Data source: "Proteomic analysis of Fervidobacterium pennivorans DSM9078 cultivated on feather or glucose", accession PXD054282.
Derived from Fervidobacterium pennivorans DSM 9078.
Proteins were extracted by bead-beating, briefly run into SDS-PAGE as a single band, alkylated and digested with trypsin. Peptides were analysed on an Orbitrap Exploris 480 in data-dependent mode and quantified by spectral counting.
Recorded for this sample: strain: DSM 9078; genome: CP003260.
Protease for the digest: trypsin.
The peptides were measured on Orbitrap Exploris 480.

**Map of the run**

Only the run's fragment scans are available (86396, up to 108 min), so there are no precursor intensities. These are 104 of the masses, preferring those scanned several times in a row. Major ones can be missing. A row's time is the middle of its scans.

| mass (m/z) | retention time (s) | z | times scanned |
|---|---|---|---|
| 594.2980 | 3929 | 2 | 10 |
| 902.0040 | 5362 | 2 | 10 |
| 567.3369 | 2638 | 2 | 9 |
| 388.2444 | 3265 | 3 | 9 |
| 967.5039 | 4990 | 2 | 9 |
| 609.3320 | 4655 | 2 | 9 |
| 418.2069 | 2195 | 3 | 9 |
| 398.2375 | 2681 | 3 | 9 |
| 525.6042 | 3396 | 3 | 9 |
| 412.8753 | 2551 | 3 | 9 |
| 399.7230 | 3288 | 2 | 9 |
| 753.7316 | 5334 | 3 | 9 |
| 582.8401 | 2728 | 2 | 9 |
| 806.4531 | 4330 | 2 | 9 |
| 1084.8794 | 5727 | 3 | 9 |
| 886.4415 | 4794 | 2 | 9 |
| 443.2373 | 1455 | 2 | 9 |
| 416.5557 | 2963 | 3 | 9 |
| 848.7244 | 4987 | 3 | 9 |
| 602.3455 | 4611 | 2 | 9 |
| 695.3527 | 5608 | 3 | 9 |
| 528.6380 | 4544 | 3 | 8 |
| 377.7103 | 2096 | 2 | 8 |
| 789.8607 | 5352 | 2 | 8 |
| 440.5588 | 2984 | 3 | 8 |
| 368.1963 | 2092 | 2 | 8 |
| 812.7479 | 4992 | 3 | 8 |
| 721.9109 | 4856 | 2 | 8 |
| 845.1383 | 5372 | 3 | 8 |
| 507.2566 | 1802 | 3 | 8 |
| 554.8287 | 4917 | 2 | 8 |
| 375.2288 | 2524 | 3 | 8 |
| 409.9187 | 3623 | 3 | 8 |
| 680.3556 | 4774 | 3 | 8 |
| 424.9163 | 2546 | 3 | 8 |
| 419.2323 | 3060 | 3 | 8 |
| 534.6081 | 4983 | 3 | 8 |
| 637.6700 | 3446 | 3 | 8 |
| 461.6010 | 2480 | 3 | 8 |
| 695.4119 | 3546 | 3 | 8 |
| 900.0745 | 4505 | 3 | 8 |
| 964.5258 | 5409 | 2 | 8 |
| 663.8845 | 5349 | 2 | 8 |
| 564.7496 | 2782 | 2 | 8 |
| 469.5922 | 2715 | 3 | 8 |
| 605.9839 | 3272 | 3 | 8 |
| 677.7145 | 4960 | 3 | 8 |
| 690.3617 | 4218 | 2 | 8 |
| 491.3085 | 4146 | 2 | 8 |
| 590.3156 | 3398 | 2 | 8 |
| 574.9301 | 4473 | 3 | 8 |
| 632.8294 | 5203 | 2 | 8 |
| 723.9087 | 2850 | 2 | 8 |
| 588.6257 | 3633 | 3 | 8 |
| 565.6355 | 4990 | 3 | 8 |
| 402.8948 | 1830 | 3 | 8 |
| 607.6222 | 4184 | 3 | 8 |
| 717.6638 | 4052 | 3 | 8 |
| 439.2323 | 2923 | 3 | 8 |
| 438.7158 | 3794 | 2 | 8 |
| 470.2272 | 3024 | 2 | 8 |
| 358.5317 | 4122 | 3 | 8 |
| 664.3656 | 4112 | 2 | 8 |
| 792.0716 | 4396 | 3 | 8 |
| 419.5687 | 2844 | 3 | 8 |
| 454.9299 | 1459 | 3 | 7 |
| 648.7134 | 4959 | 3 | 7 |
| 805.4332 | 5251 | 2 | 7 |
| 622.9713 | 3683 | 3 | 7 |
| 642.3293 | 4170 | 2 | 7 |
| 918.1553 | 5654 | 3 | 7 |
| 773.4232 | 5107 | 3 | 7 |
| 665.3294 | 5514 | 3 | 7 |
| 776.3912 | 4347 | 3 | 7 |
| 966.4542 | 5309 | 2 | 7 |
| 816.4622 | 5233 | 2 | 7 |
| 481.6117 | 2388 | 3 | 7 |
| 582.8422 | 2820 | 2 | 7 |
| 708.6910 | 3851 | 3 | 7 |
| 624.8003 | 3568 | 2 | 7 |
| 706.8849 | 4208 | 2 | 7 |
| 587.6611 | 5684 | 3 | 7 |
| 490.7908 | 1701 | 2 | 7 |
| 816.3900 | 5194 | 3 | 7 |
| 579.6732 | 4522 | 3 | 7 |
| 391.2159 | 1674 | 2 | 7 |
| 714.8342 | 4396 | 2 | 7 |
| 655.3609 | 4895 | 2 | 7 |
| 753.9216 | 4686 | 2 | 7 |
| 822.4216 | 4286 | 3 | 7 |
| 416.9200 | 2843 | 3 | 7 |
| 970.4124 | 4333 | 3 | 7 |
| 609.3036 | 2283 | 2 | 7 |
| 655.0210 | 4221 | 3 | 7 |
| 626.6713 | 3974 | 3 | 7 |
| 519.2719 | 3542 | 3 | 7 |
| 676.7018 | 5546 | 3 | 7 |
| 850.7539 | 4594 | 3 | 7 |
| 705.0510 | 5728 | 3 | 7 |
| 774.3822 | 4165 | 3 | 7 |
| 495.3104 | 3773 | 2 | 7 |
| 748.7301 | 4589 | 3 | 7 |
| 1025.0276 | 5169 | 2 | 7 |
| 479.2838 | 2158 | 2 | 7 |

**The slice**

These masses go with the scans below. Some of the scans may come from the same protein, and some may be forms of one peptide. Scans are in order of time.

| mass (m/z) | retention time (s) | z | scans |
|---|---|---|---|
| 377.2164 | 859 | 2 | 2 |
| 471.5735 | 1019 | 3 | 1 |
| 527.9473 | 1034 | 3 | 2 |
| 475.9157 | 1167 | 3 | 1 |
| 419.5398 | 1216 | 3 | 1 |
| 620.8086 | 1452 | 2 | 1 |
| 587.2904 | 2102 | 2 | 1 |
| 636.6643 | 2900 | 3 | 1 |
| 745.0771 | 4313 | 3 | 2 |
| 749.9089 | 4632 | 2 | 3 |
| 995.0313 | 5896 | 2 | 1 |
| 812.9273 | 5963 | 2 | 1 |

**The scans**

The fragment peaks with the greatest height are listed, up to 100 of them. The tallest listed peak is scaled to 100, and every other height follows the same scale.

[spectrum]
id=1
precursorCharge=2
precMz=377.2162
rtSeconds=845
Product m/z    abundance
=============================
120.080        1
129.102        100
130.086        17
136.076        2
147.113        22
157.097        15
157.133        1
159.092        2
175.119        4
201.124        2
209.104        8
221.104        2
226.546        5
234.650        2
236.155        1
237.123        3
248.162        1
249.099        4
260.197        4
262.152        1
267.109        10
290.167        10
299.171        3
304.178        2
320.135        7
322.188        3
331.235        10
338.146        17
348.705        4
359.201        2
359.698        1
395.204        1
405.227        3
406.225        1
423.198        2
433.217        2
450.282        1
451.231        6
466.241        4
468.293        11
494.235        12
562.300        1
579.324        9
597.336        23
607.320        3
Best match: GVEHAIK (50%) / GVEHALK (50%)
From: Succinyl-CoA synthetase, alpha subunit (Ferpe_0306, H9UAA4)
Fragment ions, assuming the first: 129.102 a2+, 130.086 y1-NH3+, 147.113 y1+, 157.097 b2+, 209.104 int(HA), 234.650 y4++, 249.099 int(EH-H2O), 260.197 y2+, 267.109 int(EH), 290.167 y5-H2O++, 299.171 y5++, 320.135 int(EHA-H2O), 322.188 int(HAI), 331.235 y3+, 338.146 int(EHA), 348.705 y6++, 395.204 a4+, 423.198 b4+, 450.282 y4-H2O+, 451.231 int(EHAI), 466.241 a5+, 468.293 y4+, 494.235 b5+, 579.324 y5-H2O+, 597.336 y5+, 607.320 b6+

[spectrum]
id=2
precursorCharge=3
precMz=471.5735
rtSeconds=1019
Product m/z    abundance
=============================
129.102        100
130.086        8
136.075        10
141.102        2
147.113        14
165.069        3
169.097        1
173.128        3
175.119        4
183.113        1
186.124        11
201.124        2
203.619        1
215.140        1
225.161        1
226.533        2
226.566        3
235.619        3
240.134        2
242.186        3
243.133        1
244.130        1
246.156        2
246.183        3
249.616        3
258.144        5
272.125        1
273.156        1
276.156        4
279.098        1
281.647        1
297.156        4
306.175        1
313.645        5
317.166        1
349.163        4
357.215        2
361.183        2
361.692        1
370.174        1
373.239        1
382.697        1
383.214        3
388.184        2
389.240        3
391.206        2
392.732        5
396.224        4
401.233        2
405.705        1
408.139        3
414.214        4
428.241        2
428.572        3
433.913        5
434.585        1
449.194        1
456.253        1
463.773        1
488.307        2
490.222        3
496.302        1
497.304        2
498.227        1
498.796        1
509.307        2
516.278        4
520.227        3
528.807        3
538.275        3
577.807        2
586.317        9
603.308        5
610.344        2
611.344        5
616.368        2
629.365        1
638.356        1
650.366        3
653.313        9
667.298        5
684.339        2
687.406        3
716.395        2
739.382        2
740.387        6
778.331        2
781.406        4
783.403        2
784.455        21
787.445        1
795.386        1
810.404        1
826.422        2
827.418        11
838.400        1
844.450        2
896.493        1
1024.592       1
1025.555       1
Best match: RM(ox)GHAGAIIEGER (90%)
From: Succinyl-CoA synthetase, alpha subunit (Ferpe_0306, H9UAA4)
Fragment ions: 175.119 y1+, 249.616 b4++, 313.645 b6++, 349.163 b7++, 361.183 y3+, 405.705 b8++, 414.214 y8-NH3++, 490.222 y4+, 498.227 b4+, 603.308 y5+, 716.395 y6+, 810.404 b8+, 827.418 y8-NH3+, 844.450 y8+
Another precursor seems to contribute: LSENLHAR [z=2] - 201.124 b2+, 246.156 y2+, 383.214 y3+, 496.302 y4+, 610.344 y5+, 739.382 y6+, 826.422 y7+

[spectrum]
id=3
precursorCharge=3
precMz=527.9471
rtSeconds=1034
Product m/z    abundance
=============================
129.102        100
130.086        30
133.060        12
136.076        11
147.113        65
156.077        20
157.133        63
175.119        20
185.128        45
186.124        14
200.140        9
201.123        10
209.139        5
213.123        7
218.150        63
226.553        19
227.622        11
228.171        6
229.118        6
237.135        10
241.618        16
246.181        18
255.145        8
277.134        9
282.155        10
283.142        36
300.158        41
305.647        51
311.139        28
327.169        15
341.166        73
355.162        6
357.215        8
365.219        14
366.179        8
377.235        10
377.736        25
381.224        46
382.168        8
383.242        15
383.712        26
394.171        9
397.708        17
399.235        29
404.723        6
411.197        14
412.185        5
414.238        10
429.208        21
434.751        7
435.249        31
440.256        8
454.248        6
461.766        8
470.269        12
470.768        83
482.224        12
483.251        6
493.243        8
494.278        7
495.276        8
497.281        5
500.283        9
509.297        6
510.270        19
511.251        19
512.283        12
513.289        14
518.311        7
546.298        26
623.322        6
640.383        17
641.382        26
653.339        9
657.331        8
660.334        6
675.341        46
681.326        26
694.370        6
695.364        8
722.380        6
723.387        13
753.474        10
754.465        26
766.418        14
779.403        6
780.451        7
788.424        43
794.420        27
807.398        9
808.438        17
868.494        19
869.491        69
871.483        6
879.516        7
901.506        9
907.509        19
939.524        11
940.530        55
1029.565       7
Best match: RMGHAGAIIEGERGK (99%)
From: Succinyl-CoA synthetase, alpha subunit (Ferpe_0306, H9UAA4)
Fragment ions: 129.102 y1-H2O+, 130.086 y1-NH3+, 147.113 y1+, 186.124 y2-H2O+, 241.618 b4++, 277.134 b5++, 305.647 b6++, 341.166 b7++, 397.708 b8++, 454.248 b9++, 482.224 b4+, 546.298 y5+, 657.331 y6-H2O+, 675.341 y6+, 681.326 b7+, 766.418 a8+, 788.424 y7+, 794.420 b8+, 901.506 y8+, 1029.565 y10+

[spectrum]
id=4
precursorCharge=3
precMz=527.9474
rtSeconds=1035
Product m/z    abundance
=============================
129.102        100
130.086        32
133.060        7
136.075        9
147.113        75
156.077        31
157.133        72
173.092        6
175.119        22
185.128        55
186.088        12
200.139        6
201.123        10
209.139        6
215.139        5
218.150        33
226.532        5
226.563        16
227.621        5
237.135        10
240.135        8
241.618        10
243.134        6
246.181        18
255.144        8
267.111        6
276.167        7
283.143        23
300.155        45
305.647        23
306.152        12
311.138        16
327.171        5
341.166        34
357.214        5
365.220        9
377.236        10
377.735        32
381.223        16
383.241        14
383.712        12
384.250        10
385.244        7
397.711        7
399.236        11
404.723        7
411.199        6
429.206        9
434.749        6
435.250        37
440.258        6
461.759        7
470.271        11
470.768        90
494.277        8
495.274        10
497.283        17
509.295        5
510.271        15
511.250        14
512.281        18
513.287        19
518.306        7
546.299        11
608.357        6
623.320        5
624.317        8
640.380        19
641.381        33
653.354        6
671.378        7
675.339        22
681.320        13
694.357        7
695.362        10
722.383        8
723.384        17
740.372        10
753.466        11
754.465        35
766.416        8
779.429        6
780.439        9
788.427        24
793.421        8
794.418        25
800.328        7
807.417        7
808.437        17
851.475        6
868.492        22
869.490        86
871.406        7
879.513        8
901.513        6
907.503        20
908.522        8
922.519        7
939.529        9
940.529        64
The same precursor as scan 3 and at about the same time. The peaks in common include scan 3's b7++, b8+, b8++, y1+, y5+, y6+, y7+ and y8+.
Best match: RMGHAGAIIEGERGK (99%)
From: Succinyl-CoA synthetase, alpha subunit (Ferpe_0306, H9UAA4)
Fragment ions: 129.102 y1-H2O+, 130.086 y1-NH3+, 147.113 y1+, 173.092 b3++, 241.618 b4++, 305.647 b6++, 341.166 b7++, 397.711 b8++, 546.299 y5+, 675.339 y6+, 681.320 b7+, 766.416 a8+, 788.427 y7+, 794.418 b8+, 901.513 y8+, 907.503 b9+

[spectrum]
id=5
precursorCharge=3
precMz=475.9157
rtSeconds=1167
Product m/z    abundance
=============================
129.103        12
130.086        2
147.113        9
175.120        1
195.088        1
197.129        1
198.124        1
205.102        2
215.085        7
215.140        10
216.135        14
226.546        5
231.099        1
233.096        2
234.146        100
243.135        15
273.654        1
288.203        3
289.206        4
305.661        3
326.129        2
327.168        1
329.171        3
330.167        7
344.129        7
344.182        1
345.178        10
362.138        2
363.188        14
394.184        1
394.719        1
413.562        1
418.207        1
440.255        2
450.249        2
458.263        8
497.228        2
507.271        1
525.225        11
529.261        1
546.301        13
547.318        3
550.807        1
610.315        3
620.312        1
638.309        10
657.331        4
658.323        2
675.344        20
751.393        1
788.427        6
Relative to scan 3, the neutral mass is about 156.09 Da lighter. Shared peaks include that scan's y1+, y5+, y6+ and y7+. Shifted by that mass: scan 3's b4+ to 326.129 (b3+ here), b7+ to 525.225 (b6+ here).
Best match: MGHAGAIIEGERGK (90%)
From: Succinyl-CoA synthetase, alpha subunit (Ferpe_0306, H9UAA4)
Fragment ions: 129.103 y1-H2O+, 130.086 y1-NH3+, 147.113 y1+, 273.654 y5++, 326.129 b3+, 329.171 y6-H2O++, 394.719 y7++, 497.228 a6+, 525.225 b6+, 546.301 y5+, 550.807 y11++, 610.315 a7+, 638.309 b7+, 657.331 y6-H2O+, 658.323 y6-NH3+, 675.344 y6+, 751.393 b8+, 788.427 y7+

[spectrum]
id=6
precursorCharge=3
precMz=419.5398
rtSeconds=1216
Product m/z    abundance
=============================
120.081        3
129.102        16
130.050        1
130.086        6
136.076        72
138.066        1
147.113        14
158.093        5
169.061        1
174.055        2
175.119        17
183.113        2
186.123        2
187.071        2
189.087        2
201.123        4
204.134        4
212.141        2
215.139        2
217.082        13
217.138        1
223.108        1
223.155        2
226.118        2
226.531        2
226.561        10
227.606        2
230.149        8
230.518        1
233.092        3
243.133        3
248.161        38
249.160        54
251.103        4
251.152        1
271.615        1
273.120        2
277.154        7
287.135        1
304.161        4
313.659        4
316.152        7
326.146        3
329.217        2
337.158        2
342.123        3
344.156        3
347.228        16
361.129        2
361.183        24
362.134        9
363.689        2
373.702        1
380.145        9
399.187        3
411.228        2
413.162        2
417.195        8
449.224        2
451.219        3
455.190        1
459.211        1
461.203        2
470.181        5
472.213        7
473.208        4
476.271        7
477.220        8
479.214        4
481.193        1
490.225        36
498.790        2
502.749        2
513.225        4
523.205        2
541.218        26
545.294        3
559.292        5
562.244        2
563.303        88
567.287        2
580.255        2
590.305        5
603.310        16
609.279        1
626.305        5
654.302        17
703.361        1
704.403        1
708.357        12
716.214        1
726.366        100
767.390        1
Against scan 2, the neutral mass is about 156.10 Da lighter. The peaks in common include scan 2's y1+, y3+, y4+ and y5+. Shifted by that mass: scan 2's b4+ to 342.123 (b3+ here), b8+ to 654.302 (b7+ here).
Best match: M(ox)GHAGAIIEGER (99%)
From: Succinyl-CoA synthetase, alpha subunit (Ferpe_0306, H9UAA4)
Fragment ions: 158.093 y1-NH3+, 175.119 y1+, 287.135 y2-NH3+, 304.161 y2+, 342.123 b3+, 344.156 y3-NH3+, 361.183 y3+, 413.162 b4+, 470.181 b5+, 472.213 y4-H2O+, 477.220 b6-CH4SO+, 490.225 y4+, 513.225 a6+, 523.205 b6-H2O+, 541.218 b6+, 590.305 b7-CH4SO+, 603.310 y5+, 626.305 a7+, 654.302 b7+, 767.390 b8+
Another precursor seems to contribute: IYSEVTK [z=2] - 147.113 y1+, 248.161 y2+, 277.154 b2+, 347.228 y3+, 476.271 y4+, 563.303 y5+, 726.366 y6+

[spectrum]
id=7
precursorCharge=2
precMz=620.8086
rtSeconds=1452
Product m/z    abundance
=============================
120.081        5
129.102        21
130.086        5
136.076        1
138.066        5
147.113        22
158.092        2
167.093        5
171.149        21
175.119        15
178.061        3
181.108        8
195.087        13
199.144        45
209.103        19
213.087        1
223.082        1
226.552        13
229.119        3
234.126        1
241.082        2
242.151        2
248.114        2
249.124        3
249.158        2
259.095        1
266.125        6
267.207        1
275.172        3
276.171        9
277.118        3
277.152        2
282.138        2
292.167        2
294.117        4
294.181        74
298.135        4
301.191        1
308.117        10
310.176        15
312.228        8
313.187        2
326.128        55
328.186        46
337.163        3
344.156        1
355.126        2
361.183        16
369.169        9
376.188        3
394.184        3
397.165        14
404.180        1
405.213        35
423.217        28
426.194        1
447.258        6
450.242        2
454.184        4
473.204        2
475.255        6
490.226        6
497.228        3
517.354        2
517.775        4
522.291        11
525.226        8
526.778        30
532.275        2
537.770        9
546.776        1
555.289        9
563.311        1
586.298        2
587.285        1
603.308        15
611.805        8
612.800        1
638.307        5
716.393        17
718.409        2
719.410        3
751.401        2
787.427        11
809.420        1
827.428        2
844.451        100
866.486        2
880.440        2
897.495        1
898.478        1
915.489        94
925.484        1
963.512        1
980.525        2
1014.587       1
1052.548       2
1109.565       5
Against scan 6, this peptide measures about 15.99 Da lighter. Recurring here: that scan's y1+, y3+, y4+ and y5+. Shifted by that mass: scan 6's b3+ to 326.128, b4+ to 397.165, b5+ to 454.184, b6+ to 525.226, b7+ to 638.307.
Best match: MGHAGAIIEGER (99%)
From: Succinyl-CoA synthetase, alpha subunit (Ferpe_0306, H9UAA4)
Fragment ions: 158.092 y1-NH3+, 167.093 int(GH-CO), 175.119 y1+, 181.108 int(HA-CO), 195.087 int(GH), 209.103 int(HA), 242.151 int(GAI), 266.125 int(GHA), 298.135 a3+, 308.117 b3-H2O+, 313.187 int(AGAI), 326.128 b3+, 337.163 int(HAGA), 344.156 y3-NH3+, 361.183 y3+, 369.169 a4+, 397.165 b4+, 426.194 a5+, 454.184 b5+, 473.204 y4-NH3+, 490.226 y4+, 497.228 a6+, 517.775 y10-H2O++, 525.226 b6+, 526.778 y10++, 546.776 y11-NH3++, 555.289 y11++, 603.308 y5+, 611.805 prec-H2O++, 638.307 b7+, 716.393 y6+, 787.427 y7+, 827.428 y8-NH3+, 844.451 y8+, 880.440 b9+, 915.489 y9+, 1052.548 y10+, 1109.565 y11+

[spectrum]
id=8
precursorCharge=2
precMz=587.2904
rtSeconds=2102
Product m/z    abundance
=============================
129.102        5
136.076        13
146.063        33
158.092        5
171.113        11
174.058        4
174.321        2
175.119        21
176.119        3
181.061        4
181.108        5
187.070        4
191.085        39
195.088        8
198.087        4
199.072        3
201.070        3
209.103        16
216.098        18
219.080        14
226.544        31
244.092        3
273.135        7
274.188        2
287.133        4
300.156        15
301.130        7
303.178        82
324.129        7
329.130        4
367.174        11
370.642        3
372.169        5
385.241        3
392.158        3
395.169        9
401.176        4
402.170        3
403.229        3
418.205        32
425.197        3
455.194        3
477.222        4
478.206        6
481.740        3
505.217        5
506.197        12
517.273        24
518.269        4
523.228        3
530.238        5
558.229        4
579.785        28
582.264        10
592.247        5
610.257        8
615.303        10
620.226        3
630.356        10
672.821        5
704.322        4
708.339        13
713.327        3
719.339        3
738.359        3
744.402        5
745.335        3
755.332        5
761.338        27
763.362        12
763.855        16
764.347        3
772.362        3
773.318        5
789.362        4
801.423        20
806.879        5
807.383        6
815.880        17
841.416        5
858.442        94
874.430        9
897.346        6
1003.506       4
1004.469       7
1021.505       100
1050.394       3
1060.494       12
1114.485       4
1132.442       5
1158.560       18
Best match: IGEIGGEDEVR (90%)
From: Succinyl-CoA synthetase, alpha subunit (Ferpe_0306, H9UAA4)
Fragment ions: 158.092 y1-NH3+, 171.113 b2+, 175.119 y1+, 274.188 y2+, 300.156 b3+, 372.169 y7-H2O++, 403.229 y3+, 704.322 y6+, 761.338 y7+, 874.430 y8+, 1060.494 y10+

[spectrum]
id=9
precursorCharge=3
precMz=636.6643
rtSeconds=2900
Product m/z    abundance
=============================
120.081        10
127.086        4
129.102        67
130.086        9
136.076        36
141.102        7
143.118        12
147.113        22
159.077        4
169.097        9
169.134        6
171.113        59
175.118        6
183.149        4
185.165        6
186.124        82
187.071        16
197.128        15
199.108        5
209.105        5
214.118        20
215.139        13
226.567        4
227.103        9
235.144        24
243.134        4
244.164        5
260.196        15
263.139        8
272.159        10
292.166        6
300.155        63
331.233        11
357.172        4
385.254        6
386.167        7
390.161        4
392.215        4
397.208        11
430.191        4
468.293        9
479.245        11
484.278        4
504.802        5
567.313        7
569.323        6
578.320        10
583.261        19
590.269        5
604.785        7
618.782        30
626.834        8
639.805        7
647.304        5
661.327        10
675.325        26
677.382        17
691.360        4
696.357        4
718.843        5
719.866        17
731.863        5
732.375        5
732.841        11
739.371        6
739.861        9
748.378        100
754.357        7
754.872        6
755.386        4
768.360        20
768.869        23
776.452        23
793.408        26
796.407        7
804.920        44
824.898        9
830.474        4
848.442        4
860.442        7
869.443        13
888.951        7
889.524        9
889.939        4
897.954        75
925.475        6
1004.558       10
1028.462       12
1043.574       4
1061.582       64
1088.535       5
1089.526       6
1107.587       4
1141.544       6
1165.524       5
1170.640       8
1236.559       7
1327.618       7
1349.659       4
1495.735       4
Compared with scan 8, the neutral mass is about 734.40 Da heavier. The peaks in common include that scan's b2+ and b3+. Shifted by that mass: that scan's y7+ to 1495.735 (y14+ here).
Best match: IGEIGGEDEVRGVEHAIK (80%) / IGEIGGEDEVRGVEHALK (15%)
From: Succinyl-CoA synthetase, alpha subunit (Ferpe_0306, H9UAA4)
Fragment ions, assuming the first: 129.102 y1-H2O+, 130.086 y1-NH3+, 143.118 a2+, 147.113 y1+, 171.113 b2+, 260.196 y2+, 272.159 a3+, 300.155 b3+, 331.233 y3+, 468.293 y4+, 504.802 y9++, 569.323 y10++, 626.834 y11++, 691.360 y12++, 719.866 y13++, 739.371 y14-H2O++, 739.861 y14-NH3++, 748.378 y14++, 796.407 y15-NH3++, 804.920 y15++, 824.898 b16++, 860.442 y16-H2O++, 869.443 y16++, 888.951 y17-H2O++, 897.954 y17++, 1495.735 y14+

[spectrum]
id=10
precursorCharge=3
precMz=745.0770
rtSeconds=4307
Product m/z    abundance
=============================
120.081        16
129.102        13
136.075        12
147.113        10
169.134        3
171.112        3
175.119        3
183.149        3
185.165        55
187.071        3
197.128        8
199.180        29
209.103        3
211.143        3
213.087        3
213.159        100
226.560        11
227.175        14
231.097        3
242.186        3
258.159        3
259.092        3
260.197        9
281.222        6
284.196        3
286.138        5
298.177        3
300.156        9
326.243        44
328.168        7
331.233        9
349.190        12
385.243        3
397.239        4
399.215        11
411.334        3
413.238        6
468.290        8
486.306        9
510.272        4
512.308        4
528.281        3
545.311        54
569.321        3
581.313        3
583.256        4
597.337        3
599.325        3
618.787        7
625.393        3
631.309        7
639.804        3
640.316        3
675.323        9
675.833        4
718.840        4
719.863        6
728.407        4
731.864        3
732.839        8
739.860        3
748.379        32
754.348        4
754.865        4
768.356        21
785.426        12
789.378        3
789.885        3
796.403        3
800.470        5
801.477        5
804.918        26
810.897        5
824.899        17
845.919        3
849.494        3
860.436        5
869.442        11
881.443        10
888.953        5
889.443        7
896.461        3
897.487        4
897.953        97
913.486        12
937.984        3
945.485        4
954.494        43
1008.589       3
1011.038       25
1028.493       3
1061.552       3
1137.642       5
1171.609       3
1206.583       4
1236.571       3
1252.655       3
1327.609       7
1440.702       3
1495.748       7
Best match: VLLIGEIGGEDEVRGVEHAIK (50%) / VLLIGEIGGEDEVRGVEHALK (50%)
From: Succinyl-CoA synthetase, alpha subunit (Ferpe_0306, H9UAA4)
Fragment ions, assuming the first: 129.102 y1-H2O+, 147.113 y1+, 171.112 int(IG), 185.165 a2+, 187.071 int(GE), 199.180 int(LL-CO), 209.103 int(HA), 213.159 b2+, 227.175 int(LL), 242.186 y2-H2O+, 260.197 y2+, 284.196 int(LIG), 286.138 int(GVE), 300.156 int(IGE), 326.243 b3+, 331.233 y3+, 413.238 int(LIGE), 468.290 y4+, 569.321 y10++, 597.337 y5+, 625.393 b6+, 719.863 y13++, 739.860 y14-NH3++, 748.379 y14++, 796.403 y15-NH3++, 804.918 y15++, 860.436 y16-H2O++, 869.442 y16++, 888.953 y17-H2O++, 889.443 y17-NH3++, 897.953 y17++, 945.485 y18-H2O++, 954.494 y18++, 1008.589 y9+, 1011.038 y19++, 1137.642 y10+, 1252.655 y11+, 1495.748 y14+

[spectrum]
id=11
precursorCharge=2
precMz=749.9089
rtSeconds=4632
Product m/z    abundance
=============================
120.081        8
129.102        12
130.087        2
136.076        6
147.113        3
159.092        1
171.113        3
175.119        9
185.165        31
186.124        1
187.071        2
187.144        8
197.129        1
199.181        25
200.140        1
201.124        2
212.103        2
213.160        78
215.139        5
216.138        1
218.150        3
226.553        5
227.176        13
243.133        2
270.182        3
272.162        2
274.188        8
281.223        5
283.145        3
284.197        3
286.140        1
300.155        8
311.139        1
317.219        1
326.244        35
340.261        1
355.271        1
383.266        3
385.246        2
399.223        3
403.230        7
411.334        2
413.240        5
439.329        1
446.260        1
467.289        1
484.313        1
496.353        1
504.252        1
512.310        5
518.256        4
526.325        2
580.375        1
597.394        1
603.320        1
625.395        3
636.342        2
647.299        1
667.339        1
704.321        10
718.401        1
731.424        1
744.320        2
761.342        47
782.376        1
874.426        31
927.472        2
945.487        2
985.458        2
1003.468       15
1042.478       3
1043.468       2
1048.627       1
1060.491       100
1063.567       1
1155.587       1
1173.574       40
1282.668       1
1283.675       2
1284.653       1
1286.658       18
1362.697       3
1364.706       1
Against scan 8, the neutral mass is about 325.24 Da heavier. The peaks in common include scan 8's y1+, y2+, y3+, y6+, y7+, y8+ and y10+. Shifted by that mass: scan 8's b2+ to 496.353 (b5+ here), b3+ to 625.395 (b6+ here).
Best match: VLLIGEIGGEDEVR (99%)
From: Succinyl-CoA synthetase, alpha subunit (Ferpe_0306, H9UAA4)
Fragment ions: 171.113 int(IG), 175.119 y1+, 185.165 a2+, 187.071 int(GE), 199.181 int(LL-CO), 213.160 b2+, 215.139 int(EI-CO), 227.176 int(LL), 243.133 int(EI), 274.188 y2+, 284.197 int(LIG), 300.155 int(IGE), 326.244 b3+, 340.261 int(LLI), 403.230 y3+, 411.334 a4+, 413.240 int(LIGE), 439.329 b4+, 496.353 b5+, 518.256 y4+, 597.394 a6+, 625.395 b6+, 647.299 y5+, 704.321 y6+, 744.320 y7-NH3+, 761.342 y7+, 874.426 y8+, 985.458 y9-H2O+, 1003.468 y9+, 1042.478 y10-H2O+, 1043.468 y10-NH3+, 1060.491 y10+, 1173.574 y11+, 1286.658 y12+

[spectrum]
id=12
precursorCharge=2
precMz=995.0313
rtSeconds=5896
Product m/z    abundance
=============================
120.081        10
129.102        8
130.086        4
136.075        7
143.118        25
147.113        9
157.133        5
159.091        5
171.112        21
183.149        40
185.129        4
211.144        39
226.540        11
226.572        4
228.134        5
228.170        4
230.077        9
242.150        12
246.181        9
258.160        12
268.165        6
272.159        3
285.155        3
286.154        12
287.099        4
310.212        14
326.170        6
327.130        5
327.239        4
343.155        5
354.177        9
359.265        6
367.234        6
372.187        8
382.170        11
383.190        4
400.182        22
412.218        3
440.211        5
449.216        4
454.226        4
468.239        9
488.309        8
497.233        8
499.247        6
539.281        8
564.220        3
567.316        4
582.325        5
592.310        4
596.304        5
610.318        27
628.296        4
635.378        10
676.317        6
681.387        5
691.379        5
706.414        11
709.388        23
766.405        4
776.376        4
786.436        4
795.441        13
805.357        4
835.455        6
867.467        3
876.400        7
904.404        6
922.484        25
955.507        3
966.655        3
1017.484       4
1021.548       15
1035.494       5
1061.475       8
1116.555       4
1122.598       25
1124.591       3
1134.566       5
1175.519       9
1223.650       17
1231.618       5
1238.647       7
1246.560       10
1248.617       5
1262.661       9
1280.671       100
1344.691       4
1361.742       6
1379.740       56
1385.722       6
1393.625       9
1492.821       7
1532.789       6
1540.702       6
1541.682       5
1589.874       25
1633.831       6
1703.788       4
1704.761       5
Best match: GLGGDPIVGTTVSEAFEIVK (99%)
From: Succinyl-CoA synthetase, alpha subunit (Ferpe_0306, H9UAA4)
Fragment ions: 120.081 imm. F, 129.102 y1-H2O+, 130.086 y1-NH3+, 143.118 a2+, 147.113 y1+, 171.112 b2+, 183.149 int(PI-CO), 211.144 int(PI), 228.134 b3+, 228.170 y2-H2O+, 230.077 int(GGD), 246.181 y2+, 285.155 b4+, 310.212 int(PIV), 326.170 int(DPI), 327.130 int(GGDP), 359.265 y3+, 367.234 int(PIVG), 372.187 a5+, 382.170 b5-H2O+, 383.190 int(GDPI), 400.182 b5+, 488.309 y4+, 497.233 b6+, 582.325 a7+, 592.310 b7-H2O+, 610.318 b7+, 635.378 y5+, 681.387 a8+, 691.379 b8-H2O+, 706.414 y6+, 709.388 b8+, 766.405 b9+, 786.436 y15-H2O++, 795.441 y15++, 835.455 y7+, 922.484 y8+, 1021.548 y9+, 1122.598 y10+, 1223.650 y11+, 1262.661 y12-H2O+, 1280.671 y12+, 1379.740 y13+, 1492.821 y14+, 1589.874 y15+

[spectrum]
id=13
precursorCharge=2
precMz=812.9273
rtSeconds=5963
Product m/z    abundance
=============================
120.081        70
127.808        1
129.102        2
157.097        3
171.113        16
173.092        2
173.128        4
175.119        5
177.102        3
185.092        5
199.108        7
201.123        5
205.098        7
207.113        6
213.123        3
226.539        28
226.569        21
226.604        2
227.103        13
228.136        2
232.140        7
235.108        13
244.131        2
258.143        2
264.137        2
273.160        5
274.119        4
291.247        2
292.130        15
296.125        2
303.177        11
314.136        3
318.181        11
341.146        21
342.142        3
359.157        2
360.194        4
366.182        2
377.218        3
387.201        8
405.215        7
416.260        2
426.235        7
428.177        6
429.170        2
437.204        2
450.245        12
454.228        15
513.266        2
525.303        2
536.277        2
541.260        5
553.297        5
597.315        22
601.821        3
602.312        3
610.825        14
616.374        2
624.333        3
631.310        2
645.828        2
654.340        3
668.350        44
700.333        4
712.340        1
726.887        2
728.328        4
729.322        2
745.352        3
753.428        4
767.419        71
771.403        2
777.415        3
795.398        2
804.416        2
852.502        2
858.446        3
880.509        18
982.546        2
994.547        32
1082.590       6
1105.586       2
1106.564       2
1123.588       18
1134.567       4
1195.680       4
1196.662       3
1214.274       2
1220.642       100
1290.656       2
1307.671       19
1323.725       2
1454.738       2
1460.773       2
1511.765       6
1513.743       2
Best match: IGFSPENIVAFFAGR (99%)
From: Succinyl-CoA synthetase, alpha subunit (Ferpe_0306, H9UAA4)
Fragment ions: 120.081 imm. F, 157.097 int(SP-CO), 171.113 b2+, 175.119 y1+, 177.102 int(GF-CO), 185.092 int(SP), 199.108 int(PE-CO), 205.098 int(GF), 207.113 int(FS-CO), 227.103 int(PE), 228.136 int(NI), 232.140 y2+, 235.108 int(FS), 274.119 int(GFS-H2O), 292.130 int(GFS), 296.125 int(SPE-H2O), 303.177 y3+, 314.136 int(SPE), 318.181 b3+, 341.146 int(PEN), 366.182 int(AFF), 377.218 a4+, 387.201 b4-H2O+, 405.215 b4+, 428.177 int(SPEN), 450.245 y4+, 454.228 int(PENI), 553.297 y10-H2O++, 597.315 y5+, 601.821 y11-H2O++, 602.312 y11-NH3++, 610.825 y11++, 624.333 int(PENIVA), 631.310 b6+, 645.828 y12-NH3++, 654.340 y12++, 668.350 y6+, 728.328 b7-NH3+, 745.352 b7+, 767.419 y7+, 804.416 prec-NH3++, 880.509 y8+, 994.547 y9+, 1105.586 y10-H2O+, 1106.564 y10-NH3+, 1123.588 y10+, 1220.642 y11+, 1290.656 y12-NH3+, 1307.671 y12+, 1454.738 y13+, 1511.765 y14+

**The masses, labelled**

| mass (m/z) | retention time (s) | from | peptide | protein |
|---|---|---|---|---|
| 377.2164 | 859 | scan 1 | GVEHAIK (I or L uncertain) | Succinyl-CoA synthetase, alpha subunit (H9UAA4) |
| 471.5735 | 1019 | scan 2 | RM(ox)GHAGAIIEGER | Succinyl-CoA synthetase, alpha subunit (H9UAA4) |
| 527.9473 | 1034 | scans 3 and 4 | RMGHAGAIIEGERGK | Succinyl-CoA synthetase, alpha subunit (H9UAA4) |
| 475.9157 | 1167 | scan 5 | MGHAGAIIEGERGK | Succinyl-CoA synthetase, alpha subunit (H9UAA4) |
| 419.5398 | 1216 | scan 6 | M(ox)GHAGAIIEGER | Succinyl-CoA synthetase, alpha subunit (H9UAA4) |
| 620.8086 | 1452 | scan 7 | MGHAGAIIEGER | Succinyl-CoA synthetase, alpha subunit (H9UAA4) |
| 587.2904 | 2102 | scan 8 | IGEIGGEDEVR | Succinyl-CoA synthetase, alpha subunit (H9UAA4) |
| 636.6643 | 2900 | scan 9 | IGEIGGEDEVRGVEHAIK (I or L uncertain) | Succinyl-CoA synthetase, alpha subunit (H9UAA4) |
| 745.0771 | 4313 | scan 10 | VLLIGEIGGEDEVRGVEHAIK (I or L uncertain) | Succinyl-CoA synthetase, alpha subunit (H9UAA4) |
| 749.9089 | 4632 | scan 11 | VLLIGEIGGEDEVR | Succinyl-CoA synthetase, alpha subunit (H9UAA4) |
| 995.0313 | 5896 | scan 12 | GLGGDPIVGTTVSEAFEIVK | Succinyl-CoA synthetase, alpha subunit (H9UAA4) |
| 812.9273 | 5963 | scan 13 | IGFSPENIVAFFAGR | Succinyl-CoA synthetase, alpha subunit (H9UAA4) |

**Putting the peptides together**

- Scans 1, 2, 3, 4, 5, 6, 7, 8, 9, 10, 11, 12 and 13: 11 peptides of Succinyl-CoA synthetase, alpha subunit (Ferpe_0306, H9UAA4). These scans cover residues 172-191, 198-233 and 240-254 of its 282 residues.